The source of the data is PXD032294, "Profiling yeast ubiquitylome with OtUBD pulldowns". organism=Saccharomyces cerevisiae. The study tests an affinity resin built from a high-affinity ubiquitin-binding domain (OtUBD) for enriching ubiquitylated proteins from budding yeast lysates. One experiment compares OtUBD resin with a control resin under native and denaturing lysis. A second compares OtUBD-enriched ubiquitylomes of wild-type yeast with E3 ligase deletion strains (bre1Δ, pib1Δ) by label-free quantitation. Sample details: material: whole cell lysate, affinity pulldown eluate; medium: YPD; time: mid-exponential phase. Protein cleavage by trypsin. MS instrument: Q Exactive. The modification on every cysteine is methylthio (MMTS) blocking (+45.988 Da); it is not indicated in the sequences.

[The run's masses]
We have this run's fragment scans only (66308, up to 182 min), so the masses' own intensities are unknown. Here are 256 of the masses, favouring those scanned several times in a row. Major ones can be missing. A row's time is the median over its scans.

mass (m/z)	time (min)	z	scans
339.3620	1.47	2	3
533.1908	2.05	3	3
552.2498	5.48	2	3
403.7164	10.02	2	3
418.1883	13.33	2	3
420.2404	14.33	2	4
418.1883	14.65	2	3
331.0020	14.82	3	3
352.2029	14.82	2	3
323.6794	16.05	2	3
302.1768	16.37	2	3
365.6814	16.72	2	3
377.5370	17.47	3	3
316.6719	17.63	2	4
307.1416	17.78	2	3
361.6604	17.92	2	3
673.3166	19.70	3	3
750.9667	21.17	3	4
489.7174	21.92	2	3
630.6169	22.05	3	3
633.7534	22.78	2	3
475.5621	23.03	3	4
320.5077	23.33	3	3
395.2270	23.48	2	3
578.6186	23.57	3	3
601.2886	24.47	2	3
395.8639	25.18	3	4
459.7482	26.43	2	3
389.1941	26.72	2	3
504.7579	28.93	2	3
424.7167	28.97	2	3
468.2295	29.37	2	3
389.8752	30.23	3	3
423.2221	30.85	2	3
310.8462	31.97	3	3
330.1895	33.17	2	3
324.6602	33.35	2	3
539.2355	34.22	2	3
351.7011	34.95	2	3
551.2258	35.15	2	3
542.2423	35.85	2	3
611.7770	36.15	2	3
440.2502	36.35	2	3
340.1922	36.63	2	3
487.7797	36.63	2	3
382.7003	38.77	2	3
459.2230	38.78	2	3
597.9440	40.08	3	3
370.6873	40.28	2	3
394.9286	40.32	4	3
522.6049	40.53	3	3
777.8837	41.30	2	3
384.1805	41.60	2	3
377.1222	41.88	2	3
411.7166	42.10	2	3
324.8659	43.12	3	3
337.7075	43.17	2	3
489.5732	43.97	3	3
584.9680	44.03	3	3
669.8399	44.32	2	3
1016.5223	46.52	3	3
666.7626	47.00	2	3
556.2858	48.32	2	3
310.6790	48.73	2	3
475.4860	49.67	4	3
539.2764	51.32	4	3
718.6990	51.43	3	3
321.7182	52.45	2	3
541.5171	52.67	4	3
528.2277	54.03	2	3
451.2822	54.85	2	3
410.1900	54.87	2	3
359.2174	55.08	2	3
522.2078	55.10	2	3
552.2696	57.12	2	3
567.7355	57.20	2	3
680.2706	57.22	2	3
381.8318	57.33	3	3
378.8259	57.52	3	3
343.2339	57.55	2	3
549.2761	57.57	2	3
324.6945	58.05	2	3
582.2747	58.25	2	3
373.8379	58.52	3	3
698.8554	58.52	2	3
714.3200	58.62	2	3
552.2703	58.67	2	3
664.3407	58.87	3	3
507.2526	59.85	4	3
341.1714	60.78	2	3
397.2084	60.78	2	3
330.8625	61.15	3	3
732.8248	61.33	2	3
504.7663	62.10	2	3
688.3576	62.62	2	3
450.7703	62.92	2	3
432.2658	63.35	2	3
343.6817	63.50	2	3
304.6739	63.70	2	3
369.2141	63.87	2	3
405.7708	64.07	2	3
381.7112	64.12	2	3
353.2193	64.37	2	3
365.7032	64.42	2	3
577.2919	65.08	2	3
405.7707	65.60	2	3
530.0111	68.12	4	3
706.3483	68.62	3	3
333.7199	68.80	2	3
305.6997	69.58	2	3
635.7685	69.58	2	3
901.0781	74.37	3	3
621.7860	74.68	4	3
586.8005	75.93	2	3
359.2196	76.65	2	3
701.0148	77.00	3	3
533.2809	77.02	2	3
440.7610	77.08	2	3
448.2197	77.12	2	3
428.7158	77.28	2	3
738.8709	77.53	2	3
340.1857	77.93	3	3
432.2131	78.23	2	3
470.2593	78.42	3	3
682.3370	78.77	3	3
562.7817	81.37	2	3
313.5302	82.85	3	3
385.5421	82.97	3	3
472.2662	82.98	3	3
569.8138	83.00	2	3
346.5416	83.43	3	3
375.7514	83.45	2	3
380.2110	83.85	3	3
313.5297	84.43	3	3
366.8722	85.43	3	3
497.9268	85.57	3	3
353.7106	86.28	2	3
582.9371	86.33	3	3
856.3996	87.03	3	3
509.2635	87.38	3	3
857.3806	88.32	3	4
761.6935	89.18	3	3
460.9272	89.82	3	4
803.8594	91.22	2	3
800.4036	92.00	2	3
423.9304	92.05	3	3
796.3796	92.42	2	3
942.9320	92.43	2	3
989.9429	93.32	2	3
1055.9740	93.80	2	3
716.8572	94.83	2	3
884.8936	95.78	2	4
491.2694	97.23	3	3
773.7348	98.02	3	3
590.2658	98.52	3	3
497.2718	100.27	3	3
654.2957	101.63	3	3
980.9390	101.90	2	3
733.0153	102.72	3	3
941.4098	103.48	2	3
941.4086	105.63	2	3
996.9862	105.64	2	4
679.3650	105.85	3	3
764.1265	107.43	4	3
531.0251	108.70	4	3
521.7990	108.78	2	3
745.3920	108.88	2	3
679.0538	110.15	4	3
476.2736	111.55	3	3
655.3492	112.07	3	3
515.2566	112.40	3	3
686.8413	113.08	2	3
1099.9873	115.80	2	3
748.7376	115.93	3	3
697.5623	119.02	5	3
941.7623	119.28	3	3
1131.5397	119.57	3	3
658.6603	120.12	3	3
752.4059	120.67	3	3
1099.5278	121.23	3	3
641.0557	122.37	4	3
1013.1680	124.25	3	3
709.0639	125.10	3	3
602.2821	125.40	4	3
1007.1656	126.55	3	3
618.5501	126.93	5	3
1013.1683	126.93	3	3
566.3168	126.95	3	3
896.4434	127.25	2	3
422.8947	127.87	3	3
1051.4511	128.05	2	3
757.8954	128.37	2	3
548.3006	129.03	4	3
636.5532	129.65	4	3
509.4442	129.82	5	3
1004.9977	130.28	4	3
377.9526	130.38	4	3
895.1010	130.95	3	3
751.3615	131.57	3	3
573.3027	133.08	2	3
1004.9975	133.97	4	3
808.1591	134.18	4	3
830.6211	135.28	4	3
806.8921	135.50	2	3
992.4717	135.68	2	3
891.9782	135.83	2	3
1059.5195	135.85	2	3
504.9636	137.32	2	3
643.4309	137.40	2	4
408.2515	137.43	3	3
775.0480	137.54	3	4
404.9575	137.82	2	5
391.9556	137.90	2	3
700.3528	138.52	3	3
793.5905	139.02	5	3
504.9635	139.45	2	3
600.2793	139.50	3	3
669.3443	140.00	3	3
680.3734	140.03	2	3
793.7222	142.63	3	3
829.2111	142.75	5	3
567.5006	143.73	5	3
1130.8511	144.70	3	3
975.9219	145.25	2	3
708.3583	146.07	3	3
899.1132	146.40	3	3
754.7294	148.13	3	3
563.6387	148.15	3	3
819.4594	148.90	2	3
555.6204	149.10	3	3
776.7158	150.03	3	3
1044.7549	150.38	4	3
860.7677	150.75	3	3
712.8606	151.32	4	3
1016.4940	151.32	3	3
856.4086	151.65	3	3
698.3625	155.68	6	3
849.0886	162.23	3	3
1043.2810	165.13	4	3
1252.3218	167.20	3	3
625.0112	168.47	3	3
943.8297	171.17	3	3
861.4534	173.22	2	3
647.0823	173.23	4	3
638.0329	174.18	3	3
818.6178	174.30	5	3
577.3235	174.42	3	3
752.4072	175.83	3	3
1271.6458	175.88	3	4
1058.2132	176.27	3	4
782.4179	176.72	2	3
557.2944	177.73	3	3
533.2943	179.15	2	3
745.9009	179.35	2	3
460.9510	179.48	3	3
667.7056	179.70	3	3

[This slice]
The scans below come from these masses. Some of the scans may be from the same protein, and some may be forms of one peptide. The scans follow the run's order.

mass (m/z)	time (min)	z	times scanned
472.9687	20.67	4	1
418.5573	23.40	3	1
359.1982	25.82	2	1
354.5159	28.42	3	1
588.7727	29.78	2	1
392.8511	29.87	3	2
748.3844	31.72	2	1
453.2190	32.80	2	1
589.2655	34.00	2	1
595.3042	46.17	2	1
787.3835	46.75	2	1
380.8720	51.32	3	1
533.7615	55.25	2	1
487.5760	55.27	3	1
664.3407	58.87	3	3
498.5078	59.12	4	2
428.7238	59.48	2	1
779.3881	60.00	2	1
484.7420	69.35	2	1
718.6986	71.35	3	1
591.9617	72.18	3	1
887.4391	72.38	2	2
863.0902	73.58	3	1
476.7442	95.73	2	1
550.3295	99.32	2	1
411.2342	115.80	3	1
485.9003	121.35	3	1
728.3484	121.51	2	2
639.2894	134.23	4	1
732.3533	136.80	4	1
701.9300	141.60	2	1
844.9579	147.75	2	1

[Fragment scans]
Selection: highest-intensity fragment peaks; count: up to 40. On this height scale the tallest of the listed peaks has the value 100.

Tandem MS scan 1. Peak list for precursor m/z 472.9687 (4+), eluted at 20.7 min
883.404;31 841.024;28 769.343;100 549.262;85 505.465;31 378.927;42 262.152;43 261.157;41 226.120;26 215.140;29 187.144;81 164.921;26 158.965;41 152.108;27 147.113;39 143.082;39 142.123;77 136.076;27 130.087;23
Candidates, best first:
  LTSTHQSNHNGYSNSNK [90%]
Source protein: Protein LDB19 (LDB19, Q12502)
Peaks accounted for:
- y7, 769.343
- y5, 549.262
- a2, 187.144
- y2, 261.157
- y1, 147.113
- y8, 883.404
- b2, 215.140
- Y immonium, 136.076
- y1-17, 130.087

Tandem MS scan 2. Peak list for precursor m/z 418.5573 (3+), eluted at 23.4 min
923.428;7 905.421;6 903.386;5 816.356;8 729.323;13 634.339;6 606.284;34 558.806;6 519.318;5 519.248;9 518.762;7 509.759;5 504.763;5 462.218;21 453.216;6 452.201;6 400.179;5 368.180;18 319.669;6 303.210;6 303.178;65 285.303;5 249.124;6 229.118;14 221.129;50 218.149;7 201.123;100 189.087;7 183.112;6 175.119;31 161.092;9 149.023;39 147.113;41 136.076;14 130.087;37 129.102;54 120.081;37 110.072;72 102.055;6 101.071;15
Candidates, best first:
  HTRPQN[+0.9840]STLAK [98%]
Source protein: Cytoplasmic export protein 1 (CEX1, Q12453)
Peaks accounted for:
- y2-17, 201.123
- H immonium, 110.072
- y1-18, 129.102
- y1, 147.113
- y1-17, 130.087
- b8^2+, 462.218
- b6^2+, 368.180
- Q immonium, 101.071
- int(ST-28), 161.092
- y2, 218.149
- b9^2+, 518.762
- int(ST), 189.087
- b8, 923.428
- y10^2+, 558.806
- b8-18^2+, 453.216
- b8-18, 905.421
- y6, 634.339
- b9-18^2+, 509.759
- y5, 519.318

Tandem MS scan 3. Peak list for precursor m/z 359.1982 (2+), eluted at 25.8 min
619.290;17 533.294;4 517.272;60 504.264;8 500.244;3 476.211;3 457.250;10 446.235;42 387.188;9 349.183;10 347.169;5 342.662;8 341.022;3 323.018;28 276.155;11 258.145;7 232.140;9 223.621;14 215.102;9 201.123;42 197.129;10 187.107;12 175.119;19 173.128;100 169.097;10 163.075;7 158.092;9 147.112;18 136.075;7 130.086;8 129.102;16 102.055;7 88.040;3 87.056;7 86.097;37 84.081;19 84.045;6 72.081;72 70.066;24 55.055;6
Candidates, best first:
  SIAPSSR [98%]
Source protein: Cytoplasmic export protein 1 (CEX1, Q12453)
Peaks accounted for:
- a2, 173.128
- y5, 517.272
- y4, 446.235
- b2, 201.123
- L/I immonium, 86.097
- P immonium, 70.066
- y1, 175.119
- y4^2+, 223.621
- y3, 349.183
- int(AP), 169.097
- y1-17, 158.092
- y5-17, 500.244

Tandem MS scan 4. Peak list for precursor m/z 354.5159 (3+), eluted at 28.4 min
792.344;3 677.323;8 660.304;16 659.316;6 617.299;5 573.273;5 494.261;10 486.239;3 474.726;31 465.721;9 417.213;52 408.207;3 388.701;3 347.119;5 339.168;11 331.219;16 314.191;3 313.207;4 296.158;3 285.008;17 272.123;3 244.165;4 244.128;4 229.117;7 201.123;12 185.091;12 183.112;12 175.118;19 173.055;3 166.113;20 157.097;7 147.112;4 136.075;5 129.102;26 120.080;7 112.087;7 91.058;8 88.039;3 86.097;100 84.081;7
Candidates, best first:
  LDGVSSGDRR [99%]
Source protein: Protein LDB19 (LDB19, Q12502)
Peaks accounted for:
- L/I immonium, 86.097
- y8^2+, 417.213
- y9^2+, 474.726
- int(GV-28), 129.102
- y2^2+, 166.113
- y1, 175.118
- y6-17, 660.304
- y2, 331.219
- a2, 201.123
- y6^2+, 339.168
- y9-18^2+, 465.721
- y6, 677.323
- R-17 immonium, 112.087
- b2, 229.117
- int(GV), 157.097
- y6-18, 659.316
- int(SSGD), 347.119
- y5-17, 573.273
- int(GVS), 244.128
- y2-18, 313.207
- y2-17, 314.191
- int(DGV), 272.123
- y7^2+, 388.701
- y8-18^2+, 408.207
- D immonium, 88.039
- y4-17, 486.239
- int(DG), 173.055

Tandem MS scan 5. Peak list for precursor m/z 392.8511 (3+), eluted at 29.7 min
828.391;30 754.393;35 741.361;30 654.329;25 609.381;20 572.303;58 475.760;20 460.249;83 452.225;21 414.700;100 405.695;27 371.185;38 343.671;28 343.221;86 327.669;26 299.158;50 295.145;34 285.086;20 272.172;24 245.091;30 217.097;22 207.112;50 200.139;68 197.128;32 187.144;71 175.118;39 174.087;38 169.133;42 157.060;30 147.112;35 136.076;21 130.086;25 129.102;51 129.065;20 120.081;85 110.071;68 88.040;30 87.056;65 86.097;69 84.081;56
Candidates, best first:
  NSFSSGHSTPR [99%]
Source protein: Protein LDB19 (LDB19, Q12502)
Peaks accounted for:
- y8^2+, 414.700
- F immonium, 120.081
- y4, 460.249
- H immonium, 110.071
- a1, 87.056
- y5^2+, 299.158
- y1, 175.118
- a2, 174.087
- y7^2+, 371.185
- y7, 741.361
- y8, 828.391
- y8-18^2+, 405.695
- y6^2+, 327.669
- y6, 654.329
- y2, 272.172

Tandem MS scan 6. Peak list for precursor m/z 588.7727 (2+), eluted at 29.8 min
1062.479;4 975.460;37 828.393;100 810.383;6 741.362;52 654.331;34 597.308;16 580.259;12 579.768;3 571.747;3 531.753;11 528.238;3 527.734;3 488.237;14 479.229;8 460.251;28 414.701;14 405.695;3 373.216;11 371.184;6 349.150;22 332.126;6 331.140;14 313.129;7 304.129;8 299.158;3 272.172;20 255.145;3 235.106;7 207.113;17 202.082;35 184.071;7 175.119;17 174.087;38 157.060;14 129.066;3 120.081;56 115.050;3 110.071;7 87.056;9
Same neutral mass as scan 5, at another charge and at about the same time. Recurring here: scan 5's y2, y4, y5^2+, y6, y7, y7^2+, y8 and y8^2+.
Candidates, best first:
  NSFSSGHSTPR [99%]
Source protein: Protein LDB19 (LDB19, Q12502)
Peaks accounted for:
- y8, 828.393
- F immonium, 120.081
- y7, 741.362
- a2, 174.087
- y9, 975.460
- b2, 202.082
- y6, 654.331
- y4, 460.251
- b3, 349.150
- y2, 272.172
- int(SF-28), 207.113
- y1, 175.119
- y5, 597.308
- y8^2+, 414.701
- y9^2+, 488.237
- b3-18, 331.140
- parent-17^2+, 580.259
- y10^2+, 531.753
- y3, 373.216
- a1, 87.056
- y9-18^2+, 479.229
- b2-18, 184.071
- H immonium, 110.071
- int(SF), 235.106
- y7^2+, 371.184
- b3-17, 332.126
- y8-18, 810.383
- y10, 1062.479
- y2-17, 255.145
- parent-18^2+, 579.768
- y5^2+, 299.158
- y8-18^2+, 405.695

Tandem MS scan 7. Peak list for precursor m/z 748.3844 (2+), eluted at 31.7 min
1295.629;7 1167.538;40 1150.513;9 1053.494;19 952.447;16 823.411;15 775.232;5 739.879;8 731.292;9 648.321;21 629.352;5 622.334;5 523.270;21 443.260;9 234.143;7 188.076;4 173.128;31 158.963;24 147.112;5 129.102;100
Candidates, best first:
  SLKNTESNVSTTSK [99%]
Source protein: Protein LDB19 (LDB19, Q12502)
Peaks accounted for:
- y1-18, 129.102
- y11, 1167.538
- a2, 173.128
- y5, 523.270
- y12^2+, 648.321
- y10, 1053.494
- y9, 952.447
- y8, 823.411
- b4, 443.260
- y11-17, 1150.513
- y12, 1295.629
- y2, 234.143
- y6, 622.334
- y1, 147.112

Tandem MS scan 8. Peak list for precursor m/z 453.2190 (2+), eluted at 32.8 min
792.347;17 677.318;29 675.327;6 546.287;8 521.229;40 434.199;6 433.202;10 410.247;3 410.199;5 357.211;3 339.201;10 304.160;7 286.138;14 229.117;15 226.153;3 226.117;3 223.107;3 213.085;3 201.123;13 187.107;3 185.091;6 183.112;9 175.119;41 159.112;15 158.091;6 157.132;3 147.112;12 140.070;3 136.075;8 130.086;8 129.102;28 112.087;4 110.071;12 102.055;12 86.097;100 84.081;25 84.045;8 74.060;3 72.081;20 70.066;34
Compared with scan 4, this peptide measures about 156.10 Da lighter. Recurring here: scan 4's b2 and y1. Shifted by that mass: that scan's y6 to 521.229 (y5 here).
Candidates, best first:
  LDGVSSGDR [99%]
Source protein: Protein LDB19 (LDB19, Q12502)
Peaks accounted for:
- L/I immonium, 86.097
- y1, 175.119
- y5, 521.229
- y7, 677.318
- V immonium, 72.081
- y8, 792.347
- int(VS-28), 159.112
- b2, 229.117
- b3, 286.138
- a2, 201.123
- y4, 434.199
- y1-17, 158.091
- R-17 immonium, 112.087
- int(VS), 187.107

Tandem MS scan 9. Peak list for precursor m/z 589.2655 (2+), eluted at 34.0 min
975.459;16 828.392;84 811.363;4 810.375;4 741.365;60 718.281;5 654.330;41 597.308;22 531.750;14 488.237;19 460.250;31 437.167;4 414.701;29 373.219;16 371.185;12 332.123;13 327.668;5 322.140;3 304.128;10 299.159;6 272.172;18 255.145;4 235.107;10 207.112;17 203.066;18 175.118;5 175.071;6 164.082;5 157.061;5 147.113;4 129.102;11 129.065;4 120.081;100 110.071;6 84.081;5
Against scan 5, this peptide measures about 0.98 Da heavier. Recurring here: that scan's y4, y5^2+, y6, y6^2+, y7, y7^2+, y8 and y8^2+.
Candidates, best first:
  N[+0.9840]SFSSGHSTPR [99%]
Source protein: Protein LDB19 (LDB19, Q12502)
Peaks accounted for:
- F immonium, 120.081
- y8, 828.392
- y7, 741.365
- y6, 654.330
- y4, 460.250
- y8^2+, 414.701
- y5, 597.308
- y9^2+, 488.237
- y2, 272.172
- b2, 203.066
- int(SF-28), 207.112
- y9, 975.459
- y3, 373.219
- y10^2+, 531.750
- b3-18, 332.123
- y7^2+, 371.185
- int(SF), 235.107
- H immonium, 110.071
- a2, 175.071
- y5^2+, 299.159
- y1, 175.118
- y6^2+, 327.668
- b7, 718.281
- y8-18, 810.375
- y8-17, 811.363
- b4, 437.167
- y2-17, 255.145
- a3, 322.140

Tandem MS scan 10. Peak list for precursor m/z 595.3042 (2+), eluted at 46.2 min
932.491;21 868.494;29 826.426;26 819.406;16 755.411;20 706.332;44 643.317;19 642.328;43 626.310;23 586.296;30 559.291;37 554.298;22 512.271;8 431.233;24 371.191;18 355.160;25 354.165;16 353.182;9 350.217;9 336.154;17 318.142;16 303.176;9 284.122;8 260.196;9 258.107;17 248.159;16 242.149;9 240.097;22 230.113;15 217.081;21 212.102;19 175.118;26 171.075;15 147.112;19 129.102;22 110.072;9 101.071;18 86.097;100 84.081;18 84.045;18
Candidates, best first:
  QELLM[+15.9949]QQQR [99%]
Source protein: Protein LDB19 (LDB19, Q12502)
Peaks accounted for:
- L/I immonium, 86.097
- y5, 706.332
- y5-64, 642.328
- y4, 559.291
- parent-18^2+, 586.296
- y7-64, 868.494
- y1, 175.118
- y3, 431.233
- b2-18, 240.097
- y7, 932.491
- y6-64, 755.411
- b3, 371.191
- a1, 101.071
- E-18 immonium, 84.045
- b2, 258.107
- y6, 819.406
- b3-17, 354.165
- a2, 230.113
- b3-18, 353.182
- y2, 303.176

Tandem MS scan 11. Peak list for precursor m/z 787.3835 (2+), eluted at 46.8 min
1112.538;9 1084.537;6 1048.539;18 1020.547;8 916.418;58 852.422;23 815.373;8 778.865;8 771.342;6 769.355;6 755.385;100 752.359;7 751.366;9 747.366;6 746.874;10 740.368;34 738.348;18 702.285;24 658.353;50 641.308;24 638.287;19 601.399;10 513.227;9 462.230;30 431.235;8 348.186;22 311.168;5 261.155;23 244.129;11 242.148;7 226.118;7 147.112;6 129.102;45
Candidates, best first:
  RM[+15.9949]GPEDITPVNSNK [99%]
Source protein: Protein LDB19 (LDB19, Q12502)
Peaks accounted for:
- parent-64^2+, 755.385
- b8, 916.418
- y6, 658.353
- y1-18, 129.102
- y4, 462.230
- b6, 702.285
- b8-64, 852.422
- y2, 261.155
- y3, 348.186
- b6-64, 638.287
- b10-64, 1048.539
- y2-17, 244.129
- b10, 1112.538
- b7, 815.373
- parent-17^2+, 778.865
- y1, 147.112
- a10, 1084.537
- int(PVN), 311.168

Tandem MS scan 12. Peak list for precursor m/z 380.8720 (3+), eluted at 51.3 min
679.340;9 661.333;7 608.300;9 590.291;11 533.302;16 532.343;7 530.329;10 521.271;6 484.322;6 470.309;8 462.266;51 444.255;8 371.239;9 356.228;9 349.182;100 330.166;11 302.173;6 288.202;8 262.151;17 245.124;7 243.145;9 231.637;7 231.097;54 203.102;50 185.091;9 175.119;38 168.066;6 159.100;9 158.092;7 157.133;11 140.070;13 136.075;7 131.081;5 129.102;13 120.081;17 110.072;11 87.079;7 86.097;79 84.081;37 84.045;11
Candidates, best first:
  KSTFGSALSSR [99%]
Source protein: Protein LDB19 (LDB19, Q12502)
Peaks accounted for:
- y3, 349.182
- L/I immonium, 86.097
- y4, 462.266
- y1, 175.119
- K-17 immonium, 84.081
- F immonium, 120.081
- y2, 262.151
- y5, 533.302
- b6-18, 590.291
- b7, 679.340
- b6, 608.300
- y4-18, 444.255
- y2-17, 245.124
- b7-18, 661.333
- y4^2+, 231.637
- y1-17, 158.092
- b5, 521.271

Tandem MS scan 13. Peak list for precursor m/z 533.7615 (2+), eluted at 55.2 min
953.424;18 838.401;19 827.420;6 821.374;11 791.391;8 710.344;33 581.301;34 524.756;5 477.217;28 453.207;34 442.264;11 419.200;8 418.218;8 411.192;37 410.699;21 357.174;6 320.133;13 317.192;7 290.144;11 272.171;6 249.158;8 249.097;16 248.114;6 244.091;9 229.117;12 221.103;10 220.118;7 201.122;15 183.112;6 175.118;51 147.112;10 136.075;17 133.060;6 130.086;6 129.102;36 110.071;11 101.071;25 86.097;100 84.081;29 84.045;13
Candidates, best first:
  LDQEKYDR [99%]
Source protein: Small ribosomal subunit protein eS25A (RPS25A, Q3E792) (or a close relative)
Peaks accounted for:
- L/I immonium, 86.097
- y1, 175.118
- y6-17^2+, 411.192
- y3, 453.207
- y4, 581.301
- y5, 710.344
- K-17 immonium, 84.081
- y7^2+, 477.217
- Q immonium, 101.071
- y6-18^2+, 410.699
- y6, 838.401
- y7, 953.424
- Y immonium, 136.075
- a2, 201.122
- E-18 immonium, 84.045
- b2, 229.117
- y6-17, 821.374
- y2, 290.144
- int(DQ), 244.091
- b3, 357.174
- parent-18^2+, 524.756

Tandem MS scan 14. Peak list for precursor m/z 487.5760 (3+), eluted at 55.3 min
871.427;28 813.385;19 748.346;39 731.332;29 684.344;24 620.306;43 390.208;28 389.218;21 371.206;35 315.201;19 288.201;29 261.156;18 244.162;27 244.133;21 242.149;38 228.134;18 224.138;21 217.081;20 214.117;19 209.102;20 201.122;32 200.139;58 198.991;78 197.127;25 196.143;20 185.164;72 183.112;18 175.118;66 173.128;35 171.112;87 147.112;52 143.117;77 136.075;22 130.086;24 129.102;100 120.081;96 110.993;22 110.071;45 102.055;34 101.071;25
Candidates, best first:
  VAVNSLENM[+15.9949]PSQR [90%]
Source protein: Protein LDB19 (LDB19, Q12502)
Peaks accounted for:
- b2, 171.112
- a2, 143.117
- y1, 175.118
- E immonium, 102.055
- y3, 390.208
- Q immonium, 101.071
- y6-64, 684.344
- y4^2+, 244.133
- y7-64, 813.385

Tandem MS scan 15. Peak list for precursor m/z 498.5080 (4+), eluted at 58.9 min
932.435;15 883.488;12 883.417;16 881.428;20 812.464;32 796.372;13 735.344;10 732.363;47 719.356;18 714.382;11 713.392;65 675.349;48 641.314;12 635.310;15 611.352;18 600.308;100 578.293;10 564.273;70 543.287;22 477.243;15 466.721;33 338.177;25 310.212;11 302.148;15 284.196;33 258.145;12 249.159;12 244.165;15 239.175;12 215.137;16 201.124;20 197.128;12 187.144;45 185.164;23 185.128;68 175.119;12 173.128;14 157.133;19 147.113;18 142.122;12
Candidates, best first:
  LTIPPTAHHYQPASSSQR [90%]
Source protein: Protein LDB19 (LDB19, Q12502)
Peaks accounted for:
- y5, 564.273
- y7, 732.363
- a2, 187.144
- b2, 215.137
- y4, 477.243
- y6, 635.310
- b2-18, 197.128
- y1, 175.119
- int(PPTAHH), 641.314
- b13^2+, 714.382
- b3-18, 310.212
- y13^2+, 735.344

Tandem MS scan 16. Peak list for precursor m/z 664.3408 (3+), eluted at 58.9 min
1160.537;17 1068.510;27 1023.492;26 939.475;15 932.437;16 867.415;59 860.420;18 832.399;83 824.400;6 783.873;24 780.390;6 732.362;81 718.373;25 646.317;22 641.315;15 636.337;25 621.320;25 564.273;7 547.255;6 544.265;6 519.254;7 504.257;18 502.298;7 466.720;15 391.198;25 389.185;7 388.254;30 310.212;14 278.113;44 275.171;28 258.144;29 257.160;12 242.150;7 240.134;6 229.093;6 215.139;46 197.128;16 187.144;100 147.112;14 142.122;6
Same neutral mass as scan 15, in a different charge state and at about the same time. The peaks in common include that scan's b2, y5 and y7.
Candidates, best first:
  LTIPPTAHHYQPASSSQR [99%]
Source protein: Protein LDB19 (LDB19, Q12502)
Peaks accounted for:
- a2, 187.144
- y15^2+, 832.399
- y7, 732.362
- b2, 215.139
- y9, 1023.492
- b11-18^2+, 621.320
- y14^2+, 783.873
- int(PPTAH), 504.257
- y8, 860.420
- y10, 1160.537
- b2-18, 197.128
- int(PPTAHH), 641.315
- b3-18, 310.212
- y5, 564.273
- int(PTAHH), 544.265

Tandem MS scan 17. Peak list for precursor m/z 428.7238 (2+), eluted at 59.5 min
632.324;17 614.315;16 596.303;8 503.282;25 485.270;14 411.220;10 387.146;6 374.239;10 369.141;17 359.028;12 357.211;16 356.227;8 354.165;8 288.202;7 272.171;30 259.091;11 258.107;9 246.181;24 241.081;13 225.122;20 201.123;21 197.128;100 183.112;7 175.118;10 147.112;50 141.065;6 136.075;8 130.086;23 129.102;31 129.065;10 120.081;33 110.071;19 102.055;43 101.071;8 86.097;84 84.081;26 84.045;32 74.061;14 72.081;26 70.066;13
Candidates, best first:
  [-17.0265]-QLEEQVK [99%]
Source protein: Protein LDB19 (LDB19, Q12502)
Peaks accounted for:
- a2, 197.128
- L/I immonium, 86.097
- y1, 147.112
- E immonium, 102.055
- a1, 84.045
- y1-18, 129.102
- V immonium, 72.081
- K-17 immonium, 84.081
- y4, 503.282
- y2, 246.181
- y1-17, 130.086
- b2, 225.122
- y5, 632.324
- y5-18, 614.315
- y3-17, 357.211
- y4-18, 485.270
- int(EE-18), 241.081
- int(EE), 259.091
- y3, 374.239
- int(EQ), 258.107
- y3-18, 356.227
- Q immonium, 101.071
- b3, 354.165

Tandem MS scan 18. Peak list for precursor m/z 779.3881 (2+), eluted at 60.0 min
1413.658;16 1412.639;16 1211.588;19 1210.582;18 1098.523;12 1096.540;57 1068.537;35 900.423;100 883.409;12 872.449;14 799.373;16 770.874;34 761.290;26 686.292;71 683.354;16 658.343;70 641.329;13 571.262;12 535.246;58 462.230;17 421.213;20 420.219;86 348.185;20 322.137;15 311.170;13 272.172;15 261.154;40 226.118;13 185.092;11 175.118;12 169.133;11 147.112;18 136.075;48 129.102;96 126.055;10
Against scan 11, the neutral mass is about 15.99 Da lighter. The peaks in common include scan 11's y1, y2, y3, y4 and y6. Shifted by that mass: that scan's b6 to 686.292, b7 to 799.373, b8 to 900.423, b10 to 1096.540.
Candidates, best first:
  RMGPEDITPVNSNK [99%]
Source protein: Protein LDB19 (LDB19, Q12502)
Peaks accounted for:
- b8, 900.423
- y1-18, 129.102
- b6, 686.292
- y6, 658.343
- b10, 1096.540
- y2, 261.154
- parent-17^2+, 770.874
- y3, 348.185
- b11 M+1, 1211.588
- b11, 1210.582
- y1, 147.112
- y4, 462.230
- b7, 799.373
- int(PVN), 311.170
- b5, 571.262

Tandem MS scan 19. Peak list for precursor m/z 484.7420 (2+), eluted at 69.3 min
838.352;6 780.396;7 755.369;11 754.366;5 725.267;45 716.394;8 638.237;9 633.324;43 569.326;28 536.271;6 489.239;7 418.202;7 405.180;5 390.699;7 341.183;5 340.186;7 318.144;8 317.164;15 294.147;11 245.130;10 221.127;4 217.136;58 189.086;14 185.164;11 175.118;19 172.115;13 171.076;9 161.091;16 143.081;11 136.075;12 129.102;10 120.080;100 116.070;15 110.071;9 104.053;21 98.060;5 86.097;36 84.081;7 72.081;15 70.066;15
Candidates, best first:
  STFPLEM[+15.9949]K [99%]
Source protein: Protein LDB19 (LDB19, Q12502)
Peaks accounted for:
- F immonium, 120.080
- y5, 633.324
- L/I immonium, 86.097
- y5-64, 569.326
- M immonium, 104.053
- a2, 161.091
- P immonium, 70.066
- y5^2+, 317.164
- b2, 189.086
- y2, 294.147
- y1-18, 129.102
- b2-18, 171.076
- b3-18, 318.144
- y6-64, 716.394
- K-17 immonium, 84.081
- int(PLE), 340.186
- y6, 780.396
- y6^2+, 390.699
- y4, 536.271
- y3-18, 405.180

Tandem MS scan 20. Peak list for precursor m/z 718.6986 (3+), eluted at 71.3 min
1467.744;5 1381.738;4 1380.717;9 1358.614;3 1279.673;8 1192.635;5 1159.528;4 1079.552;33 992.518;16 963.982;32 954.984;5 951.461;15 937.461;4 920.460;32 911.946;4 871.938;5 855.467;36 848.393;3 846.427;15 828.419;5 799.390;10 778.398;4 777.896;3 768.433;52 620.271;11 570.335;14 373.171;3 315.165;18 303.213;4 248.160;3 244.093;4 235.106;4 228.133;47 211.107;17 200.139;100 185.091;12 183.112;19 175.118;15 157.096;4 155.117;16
Candidates, best first:
  NISPSTSSTSISHSPTPANLR [99%]
Source protein: Protein LDB19 (LDB19, Q12502)
Peaks accounted for:
- a2, 200.139
- y7, 768.433
- b2, 228.133
- y8, 855.467
- y10, 1079.552
- y18^2+, 920.460
- y19^2+, 963.982
- b3, 315.165
- b2-17, 211.107
- y9, 992.518
- y1, 175.118
- y5, 570.335
- int(SP), 185.091
- y13, 1380.717
- y12, 1279.673
- y17^2+, 871.938
- y11, 1192.635
- y16^2+, 828.419
- y14, 1467.744
- int(SP-28), 157.096
- y15^2+ M+1, 778.398
- y18-17^2+, 911.946
- y15^2+, 777.896
- int(SPST), 373.171

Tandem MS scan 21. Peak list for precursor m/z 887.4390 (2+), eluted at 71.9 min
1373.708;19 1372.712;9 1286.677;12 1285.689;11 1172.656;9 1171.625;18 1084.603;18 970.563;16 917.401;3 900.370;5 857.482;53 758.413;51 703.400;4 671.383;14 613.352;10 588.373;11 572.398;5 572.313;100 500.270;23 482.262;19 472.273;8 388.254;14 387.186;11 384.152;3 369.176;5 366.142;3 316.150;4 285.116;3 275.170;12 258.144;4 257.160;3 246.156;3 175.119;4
Candidates, best first:
  ASN[+0.9840]GASNSNIVSVPTGAAR [95%]
Source protein: Protein LDB19 (LDB19, Q12502)
Peaks accounted for:
- y6, 572.313
- y9, 857.482
- y8, 758.413
- y11, 1084.603
- y12, 1171.625
- y10, 970.563
- y7, 671.383
- y13, 1285.689
- y14, 1372.712
- b10-17, 900.370
- y1, 175.119
- b10, 917.401
- b5-18, 384.152
- y2, 246.156

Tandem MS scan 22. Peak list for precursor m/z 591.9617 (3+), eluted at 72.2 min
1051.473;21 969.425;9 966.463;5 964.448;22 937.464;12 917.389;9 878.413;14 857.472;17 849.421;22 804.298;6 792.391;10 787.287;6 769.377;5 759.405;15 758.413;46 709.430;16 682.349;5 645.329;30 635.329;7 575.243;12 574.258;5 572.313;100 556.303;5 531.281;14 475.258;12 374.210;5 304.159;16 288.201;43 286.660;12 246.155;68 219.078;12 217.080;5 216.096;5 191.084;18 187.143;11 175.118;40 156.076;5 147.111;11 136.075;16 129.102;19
Same neutral mass as scan 21, in a different charge state and at about the same time. Recurring here: scan 21's b10, y1, y2, y6, y8 and y9.
Candidates, best first:
  ASN[+0.9840]GASNSNIVSVPTGAAR [65%]
  ASNGASN[+0.9840]SNIVSVPTGAAR [15%]
  ASNGASNSN[+0.9840]IVSVPTGAAR [10%]
Source protein: Protein LDB19 (LDB19, Q12502)
Fragments explained for the first candidate:
- y6, 572.313
- y2, 246.155
- y8, 758.413
- y1, 175.118
- y9, 857.472
- y6^2+, 286.660
- y5, 475.258
- b10, 917.389
- b9-17, 787.287
- b9, 804.298
- y4, 374.210
- int(GAS), 216.096

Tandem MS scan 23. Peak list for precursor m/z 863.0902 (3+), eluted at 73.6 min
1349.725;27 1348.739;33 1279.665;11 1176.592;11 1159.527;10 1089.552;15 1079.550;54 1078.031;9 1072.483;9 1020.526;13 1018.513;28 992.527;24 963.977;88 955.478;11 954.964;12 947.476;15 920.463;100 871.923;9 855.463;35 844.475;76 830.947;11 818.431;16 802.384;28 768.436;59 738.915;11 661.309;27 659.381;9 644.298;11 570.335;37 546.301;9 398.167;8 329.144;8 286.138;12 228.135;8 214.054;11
Against scan 20, this peptide measures about 433.17 Da heavier. The peaks in common include that scan's y7, y8, y9, y10, y12, y17^2+, y18^2+ and y19^2+. Moved by the same mass: that scan's b2 to 661.309 (b7 here).
Candidates, best first:
  SASTSNISPSTSSTSISHSPTPANLR [90%]
Source protein: Protein LDB19 (LDB19, Q12502)
Peaks accounted for:
- y18^2+, 920.463
- y19^2+, 963.977
- y7, 768.436
- y10, 1079.550
- y5, 570.335
- y8, 855.463
- b7, 661.309
- y9, 992.527
- y20^2+, 1020.526
- int(PST), 286.138
- y19-18^2+, 954.964
- y12, 1279.665
- y19-17^2+, 955.478
- b7-17, 644.298
- y17^2+, 871.923
- int(NI), 228.135
- b4-18, 329.144

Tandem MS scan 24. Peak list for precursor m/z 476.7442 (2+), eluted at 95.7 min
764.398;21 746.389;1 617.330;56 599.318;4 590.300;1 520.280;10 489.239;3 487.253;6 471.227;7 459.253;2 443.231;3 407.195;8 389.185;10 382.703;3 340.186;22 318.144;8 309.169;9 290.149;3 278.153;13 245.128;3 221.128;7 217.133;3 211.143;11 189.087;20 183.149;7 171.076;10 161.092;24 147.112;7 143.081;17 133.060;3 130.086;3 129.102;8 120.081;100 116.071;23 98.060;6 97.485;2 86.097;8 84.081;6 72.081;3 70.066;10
Against scan 19, this peptide measures about 16.00 Da lighter. Recurring here: scan 19's b2. Shifted by that mass, divided by the ion's charge: that scan's y2 to 278.153, y4 to 520.280, y5 to 617.330, y5^2+ to 309.169, y6 to 764.398.
Candidates, best first:
  STFPLEMK [99%]
Source protein: Protein LDB19 (LDB19, Q12502)
Peaks accounted for:
- F immonium, 120.081
- y5, 617.330
- a2, 161.092
- int(PLE), 340.186
- y6, 764.398
- b2, 189.087
- y2, 278.153
- int(PL), 211.143
- b2-18, 171.076
- P immonium, 70.066
- y3-18, 389.185
- y4, 520.280
- y5^2+, 309.169
- b3-18, 318.144
- y3, 407.195
- L/I immonium, 86.097
- y1-18, 129.102
- int(PLEM), 471.227
- int(PL-28), 183.149
- y1, 147.112
- int(FPLE), 487.253
- K-17 immonium, 84.081
- y5-18, 599.318
- int(FP-28), 217.133
- int(FP), 245.128
- y6^2+, 382.703
- y1-17, 130.086
- y6-18, 746.389

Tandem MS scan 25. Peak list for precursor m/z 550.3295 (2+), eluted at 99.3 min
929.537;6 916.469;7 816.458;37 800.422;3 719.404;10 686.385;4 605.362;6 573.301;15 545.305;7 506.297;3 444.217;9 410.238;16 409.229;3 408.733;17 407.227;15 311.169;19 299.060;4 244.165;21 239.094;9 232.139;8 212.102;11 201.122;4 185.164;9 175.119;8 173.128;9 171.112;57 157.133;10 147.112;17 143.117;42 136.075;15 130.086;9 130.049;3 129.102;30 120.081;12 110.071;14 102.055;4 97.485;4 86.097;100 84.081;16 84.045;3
Candidates, best first:
  AVLPNVVYPK [99%]
Source protein: Protein LDB19 (LDB19, Q12502)
Peaks accounted for:
- L/I immonium, 86.097
- b2, 171.112
- a2, 143.117
- y7, 816.458
- y1-18, 129.102
- y2, 244.165
- int(PNV), 311.169
- y7^2+, 408.733
- y1, 147.112
- int(PNVV), 410.238
- K-17 immonium, 84.081
- int(PNVVY), 573.301
- y3, 407.227
- Y immonium, 136.075
- int(PN), 212.102
- y6, 719.404
- y1-17, 130.086
- y8, 929.537
- y5, 605.362
- y4, 506.297

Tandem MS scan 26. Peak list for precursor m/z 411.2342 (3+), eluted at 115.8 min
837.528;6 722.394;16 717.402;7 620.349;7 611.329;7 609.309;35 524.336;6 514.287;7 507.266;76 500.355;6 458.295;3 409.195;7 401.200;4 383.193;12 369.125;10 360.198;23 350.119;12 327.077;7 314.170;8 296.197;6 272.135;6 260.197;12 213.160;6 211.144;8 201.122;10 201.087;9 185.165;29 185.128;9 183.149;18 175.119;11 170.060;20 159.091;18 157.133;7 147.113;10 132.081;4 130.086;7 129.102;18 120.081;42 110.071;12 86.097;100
Candidates, best first:
  LAELSPIFANR at M+1 [99%]
Source protein: Protein LDB19 (LDB19, Q12502)
Peaks accounted for:
- L/I immonium, 86.097
- y4, 507.266
- F immonium, 120.081
- y3, 360.198
- int(PI-28), 183.149
- y1, 175.119
- int(LS), 201.122
- int(AE), 201.087
- b2, 185.128
- b3, 314.170
- int(PI), 211.144
- a2, 157.133
- b5, 514.287
- y6, 717.402
- y5, 620.349
- y2-17, 272.135
- int(AELS), 401.200

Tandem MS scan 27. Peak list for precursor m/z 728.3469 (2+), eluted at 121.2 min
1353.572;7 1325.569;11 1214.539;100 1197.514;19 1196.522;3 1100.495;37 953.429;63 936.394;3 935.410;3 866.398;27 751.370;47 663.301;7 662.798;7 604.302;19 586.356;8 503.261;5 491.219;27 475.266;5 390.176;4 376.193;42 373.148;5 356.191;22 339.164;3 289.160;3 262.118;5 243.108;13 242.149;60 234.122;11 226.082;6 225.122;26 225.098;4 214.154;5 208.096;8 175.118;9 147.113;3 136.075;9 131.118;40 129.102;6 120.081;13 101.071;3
Candidates, best first:
  IQNFSDFLDSNR [99%]
Source protein: Protein LDB19 (LDB19, Q12502)
Peaks accounted for:
- y10, 1214.539
- y8, 953.429
- b2, 242.149
- y6, 751.370
- y3, 376.193
- y9, 1100.495
- y7, 866.398
- y4, 491.219
- b2-17, 225.122
- b3, 356.191
- y10-17, 1197.514
- y5, 604.302
- int(QN), 243.108
- F immonium, 120.081
- int(NF-28), 234.122
- y11-17, 1325.569
- y1, 175.118
- y11-18^2+ M+1, 663.301
- y11-18^2+, 662.798
- int(NF), 262.118
- a4, 475.266
- b4, 503.261
- a2, 214.154
- int(QNF), 390.176
- Q immonium, 101.071
- y10-18, 1196.522
- b3-17, 339.164
- y2, 289.160
- y8-18, 935.410
- y8-17, 936.394

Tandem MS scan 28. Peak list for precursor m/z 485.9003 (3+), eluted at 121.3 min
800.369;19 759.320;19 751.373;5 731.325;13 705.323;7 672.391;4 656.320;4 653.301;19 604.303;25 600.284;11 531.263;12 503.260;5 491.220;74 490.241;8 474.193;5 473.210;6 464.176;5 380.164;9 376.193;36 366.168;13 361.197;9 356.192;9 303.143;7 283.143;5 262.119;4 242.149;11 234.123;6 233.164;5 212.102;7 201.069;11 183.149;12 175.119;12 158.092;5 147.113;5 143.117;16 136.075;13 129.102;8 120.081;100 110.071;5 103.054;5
Same neutral mass as scan 27, at another charge and at about the same time. Shared peaks include that scan's b2, b3, b4, y1, y3, y4, y5 and y6.
Candidates, best first:
  IQNFSDFLDSNR [99%]
Source protein: Protein LDB19 (LDB19, Q12502)
Peaks accounted for:
- F immonium, 120.081
- y4, 491.220
- y3, 376.193
- y5, 604.303
- y1, 175.119
- b2, 242.149
- b3, 356.192
- b6, 705.323
- y4-18, 473.210
- int(NF-28), 234.123
- y6, 751.373
- y1-17, 158.092
- b4, 503.260
- y4-17, 474.193
- int(NFSD), 464.176
- int(NF), 262.119

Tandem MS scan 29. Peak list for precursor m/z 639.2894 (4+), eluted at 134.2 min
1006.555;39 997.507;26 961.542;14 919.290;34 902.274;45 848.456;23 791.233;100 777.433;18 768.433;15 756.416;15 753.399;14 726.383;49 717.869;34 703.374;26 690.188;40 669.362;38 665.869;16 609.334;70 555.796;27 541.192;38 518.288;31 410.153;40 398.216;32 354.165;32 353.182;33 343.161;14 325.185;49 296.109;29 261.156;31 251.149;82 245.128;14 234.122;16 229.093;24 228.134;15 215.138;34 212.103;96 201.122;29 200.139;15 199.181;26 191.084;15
Candidates, best first:
  IHFHKPFVPNISSMQTCMNCK [99%]
Source protein: Protein LDB19 (LDB19, Q12502)
Peaks accounted for:
- y6, 791.233
- int(PN), 212.103
- b2, 251.149
- b10^2+, 609.334
- int(PNI), 325.185
- y7-17, 902.274
- y3, 410.153
- y5, 690.188
- b8, 1006.555
- y4, 541.192
- y7, 919.290
- b3, 398.216
- y2, 296.109
- int(IS), 201.122
- b11^2+, 665.869
- int(NI), 228.134
- int(NI-28), 200.139
- int(PF), 245.128

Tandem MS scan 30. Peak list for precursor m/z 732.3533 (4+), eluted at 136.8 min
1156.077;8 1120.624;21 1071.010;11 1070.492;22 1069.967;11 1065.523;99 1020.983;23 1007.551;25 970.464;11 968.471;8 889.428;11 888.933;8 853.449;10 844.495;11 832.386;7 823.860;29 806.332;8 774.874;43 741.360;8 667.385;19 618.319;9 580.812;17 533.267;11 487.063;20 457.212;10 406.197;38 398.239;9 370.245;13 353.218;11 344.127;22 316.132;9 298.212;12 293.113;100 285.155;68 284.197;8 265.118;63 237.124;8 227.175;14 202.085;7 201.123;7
Candidates, best first:
  YELIAVVTYIDPHRNSFS[+79.9663]SGHSTPR [45%]
  YELIAVVTYIDPHRNS[+79.9663]FSSGHSTPR [25%]
  YELIAVVTYIDPHRNSFSSGHS[+79.9663]TPR [10%]
Source protein: Protein LDB19 (LDB19, Q12502), if the peptide is right
Fragments explained for the first candidate:
- b2, 293.113
- a2, 265.118
- y14-98^2+, 774.874
- b3, 406.197
- y14^2+, 823.860
- y18-98^2+, 1020.983
- int(LI), 227.175
- int(LIA), 298.212
- y16-98^2+ M+1, 889.428
- y17-98^2+, 970.464
- y18^2+, 1069.967
- y16-98^2+, 888.933
- y7, 741.360
- int(IAV), 284.197
- y15-98^2+, 832.386
- int(VT), 201.123

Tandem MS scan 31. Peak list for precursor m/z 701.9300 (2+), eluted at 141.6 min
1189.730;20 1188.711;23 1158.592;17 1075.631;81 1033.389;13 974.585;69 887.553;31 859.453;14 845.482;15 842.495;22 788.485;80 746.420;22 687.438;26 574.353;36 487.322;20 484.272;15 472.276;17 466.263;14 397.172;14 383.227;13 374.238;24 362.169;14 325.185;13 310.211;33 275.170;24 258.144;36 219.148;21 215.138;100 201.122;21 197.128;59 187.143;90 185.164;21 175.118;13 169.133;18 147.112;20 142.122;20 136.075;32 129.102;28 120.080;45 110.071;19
Candidates, best first:
  ITITSVTLSLVQK [99%]
Source protein: Protein LDB19 (LDB19, Q12502)
Peaks accounted for:
- b2, 215.138
- a2, 187.143
- y10, 1075.631
- y7, 788.485
- y9, 974.585
- b2-18, 197.128
- y5, 574.353
- y2-17, 258.144
- b3-18, 310.211
- y8, 887.553
- y1-18, 129.102
- y6, 687.438
- y3, 374.238
- y2, 275.170
- y11, 1188.711
- int(VT), 201.122
- y1, 147.112
- y4, 487.322

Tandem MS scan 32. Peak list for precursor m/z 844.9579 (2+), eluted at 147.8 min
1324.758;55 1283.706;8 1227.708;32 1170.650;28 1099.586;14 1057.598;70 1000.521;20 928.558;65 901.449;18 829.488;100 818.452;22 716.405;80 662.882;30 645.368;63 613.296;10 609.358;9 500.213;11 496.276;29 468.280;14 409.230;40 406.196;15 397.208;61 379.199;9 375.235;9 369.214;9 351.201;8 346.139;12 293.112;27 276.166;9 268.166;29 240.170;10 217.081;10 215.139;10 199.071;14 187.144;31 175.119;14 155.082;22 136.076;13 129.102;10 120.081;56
Candidates, best first:
  YELIAVVTYIDPHR [95%]
Source protein: Protein LDB19 (LDB19, Q12502)
Peaks accounted for:
- y3, 409.230
- b2, 293.112
- y8, 1000.521
- y7, 901.449
- b3, 406.196
- y1, 175.119
- y9, 1099.586
- Y immonium, 136.076
- y11, 1283.706
Probably mixed in: ESFPGLEVIAGNVVTR, charge 2, m/z 844.45; its peaks: b2 217.081, y2 276.166, y3 375.235, y6 645.368, y7 716.405, y8 829.488, y9 928.558, y10 1057.598, y12 1227.708, y13 1324.758

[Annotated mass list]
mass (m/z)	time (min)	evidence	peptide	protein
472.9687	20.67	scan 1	LTSTHQSNHNGYSNSNK	LDB19
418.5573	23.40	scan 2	HTRPQN[+0.9840]STLAK	CEX1
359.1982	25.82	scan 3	SIAPSSR	CEX1
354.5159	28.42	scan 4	LDGVSSGDRR	LDB19
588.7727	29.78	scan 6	NSFSSGHSTPR	LDB19
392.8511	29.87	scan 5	NSFSSGHSTPR	LDB19
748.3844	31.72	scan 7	SLKNTESNVSTTSK	LDB19
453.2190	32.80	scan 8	LDGVSSGDR	LDB19
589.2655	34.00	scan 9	N[+0.9840]SFSSGHSTPR	LDB19
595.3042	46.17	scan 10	QELLM[+15.9949]QQQR	LDB19
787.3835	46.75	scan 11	RM[+15.9949]GPEDITPVNSNK	LDB19
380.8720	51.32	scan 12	KSTFGSALSSR	LDB19
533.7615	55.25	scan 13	LDQEKYDR	RPS25A (or a close relative)
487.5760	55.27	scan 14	VAVNSLENM[+15.9949]PSQR	LDB19
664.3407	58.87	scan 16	LTIPPTAHHYQPASSSQR	LDB19
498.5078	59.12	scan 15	LTIPPTAHHYQPASSSQR	LDB19
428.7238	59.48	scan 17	[-17.0265]-QLEEQVK	LDB19
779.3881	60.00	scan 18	RMGPEDITPVNSNK	LDB19
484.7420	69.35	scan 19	STFPLEM[+15.9949]K	LDB19
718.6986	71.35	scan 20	NISPSTSSTSISHSPTPANLR	LDB19
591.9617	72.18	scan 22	ASN[+0.9840]GASNSNIVSVPTGAAR (site uncertain)	LDB19
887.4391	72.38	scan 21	ASN[+0.9840]GASNSNIVSVPTGAAR	LDB19
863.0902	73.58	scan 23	SASTSNISPSTSSTSISHSPTPANLR	LDB19
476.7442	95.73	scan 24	STFPLEMK	LDB19
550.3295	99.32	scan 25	AVLPNVVYPK	LDB19
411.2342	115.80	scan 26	LAELSPIFANR at M+1	LDB19
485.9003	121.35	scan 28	IQNFSDFLDSNR	LDB19
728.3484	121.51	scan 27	IQNFSDFLDSNR	LDB19
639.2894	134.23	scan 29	IHFHKPFVPNISSMQTCMNCK	LDB19
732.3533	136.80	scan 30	YELIAVVTYIDPHRNSFS[+79.9663]SGHSTPR (only a guess)	LDB19, if the peptide is right
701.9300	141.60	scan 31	ITITSVTLSLVQK	LDB19
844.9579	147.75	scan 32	YELIAVVTYIDPHR	LDB19

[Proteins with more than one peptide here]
- Scans 1, 4, 5, 6, 7, 8, 9, 10, 11, 12, 14, 15, 16, 17, 18, 19, 20, 21, 22, 23, 24, 25, 26, 27, 28, 29, 31 and 32: 21 peptides of Protein LDB19 (LDB19, Q12502). These scans cover residues 6-22, 73-86, 91-101, 106-131, 139-172, 223-247, 291-318, 348-354, 380-392, 444-452, 595-605, 612-625, 635-653, 750-767 and 804-815 of its 818 residues. Scan 30 may belong here too.
- Scans 2 and 3: 2 peptides of Cytoplasmic export protein 1 (CEX1, Q12453). These scans cover residues 677-694 of its 761 residues.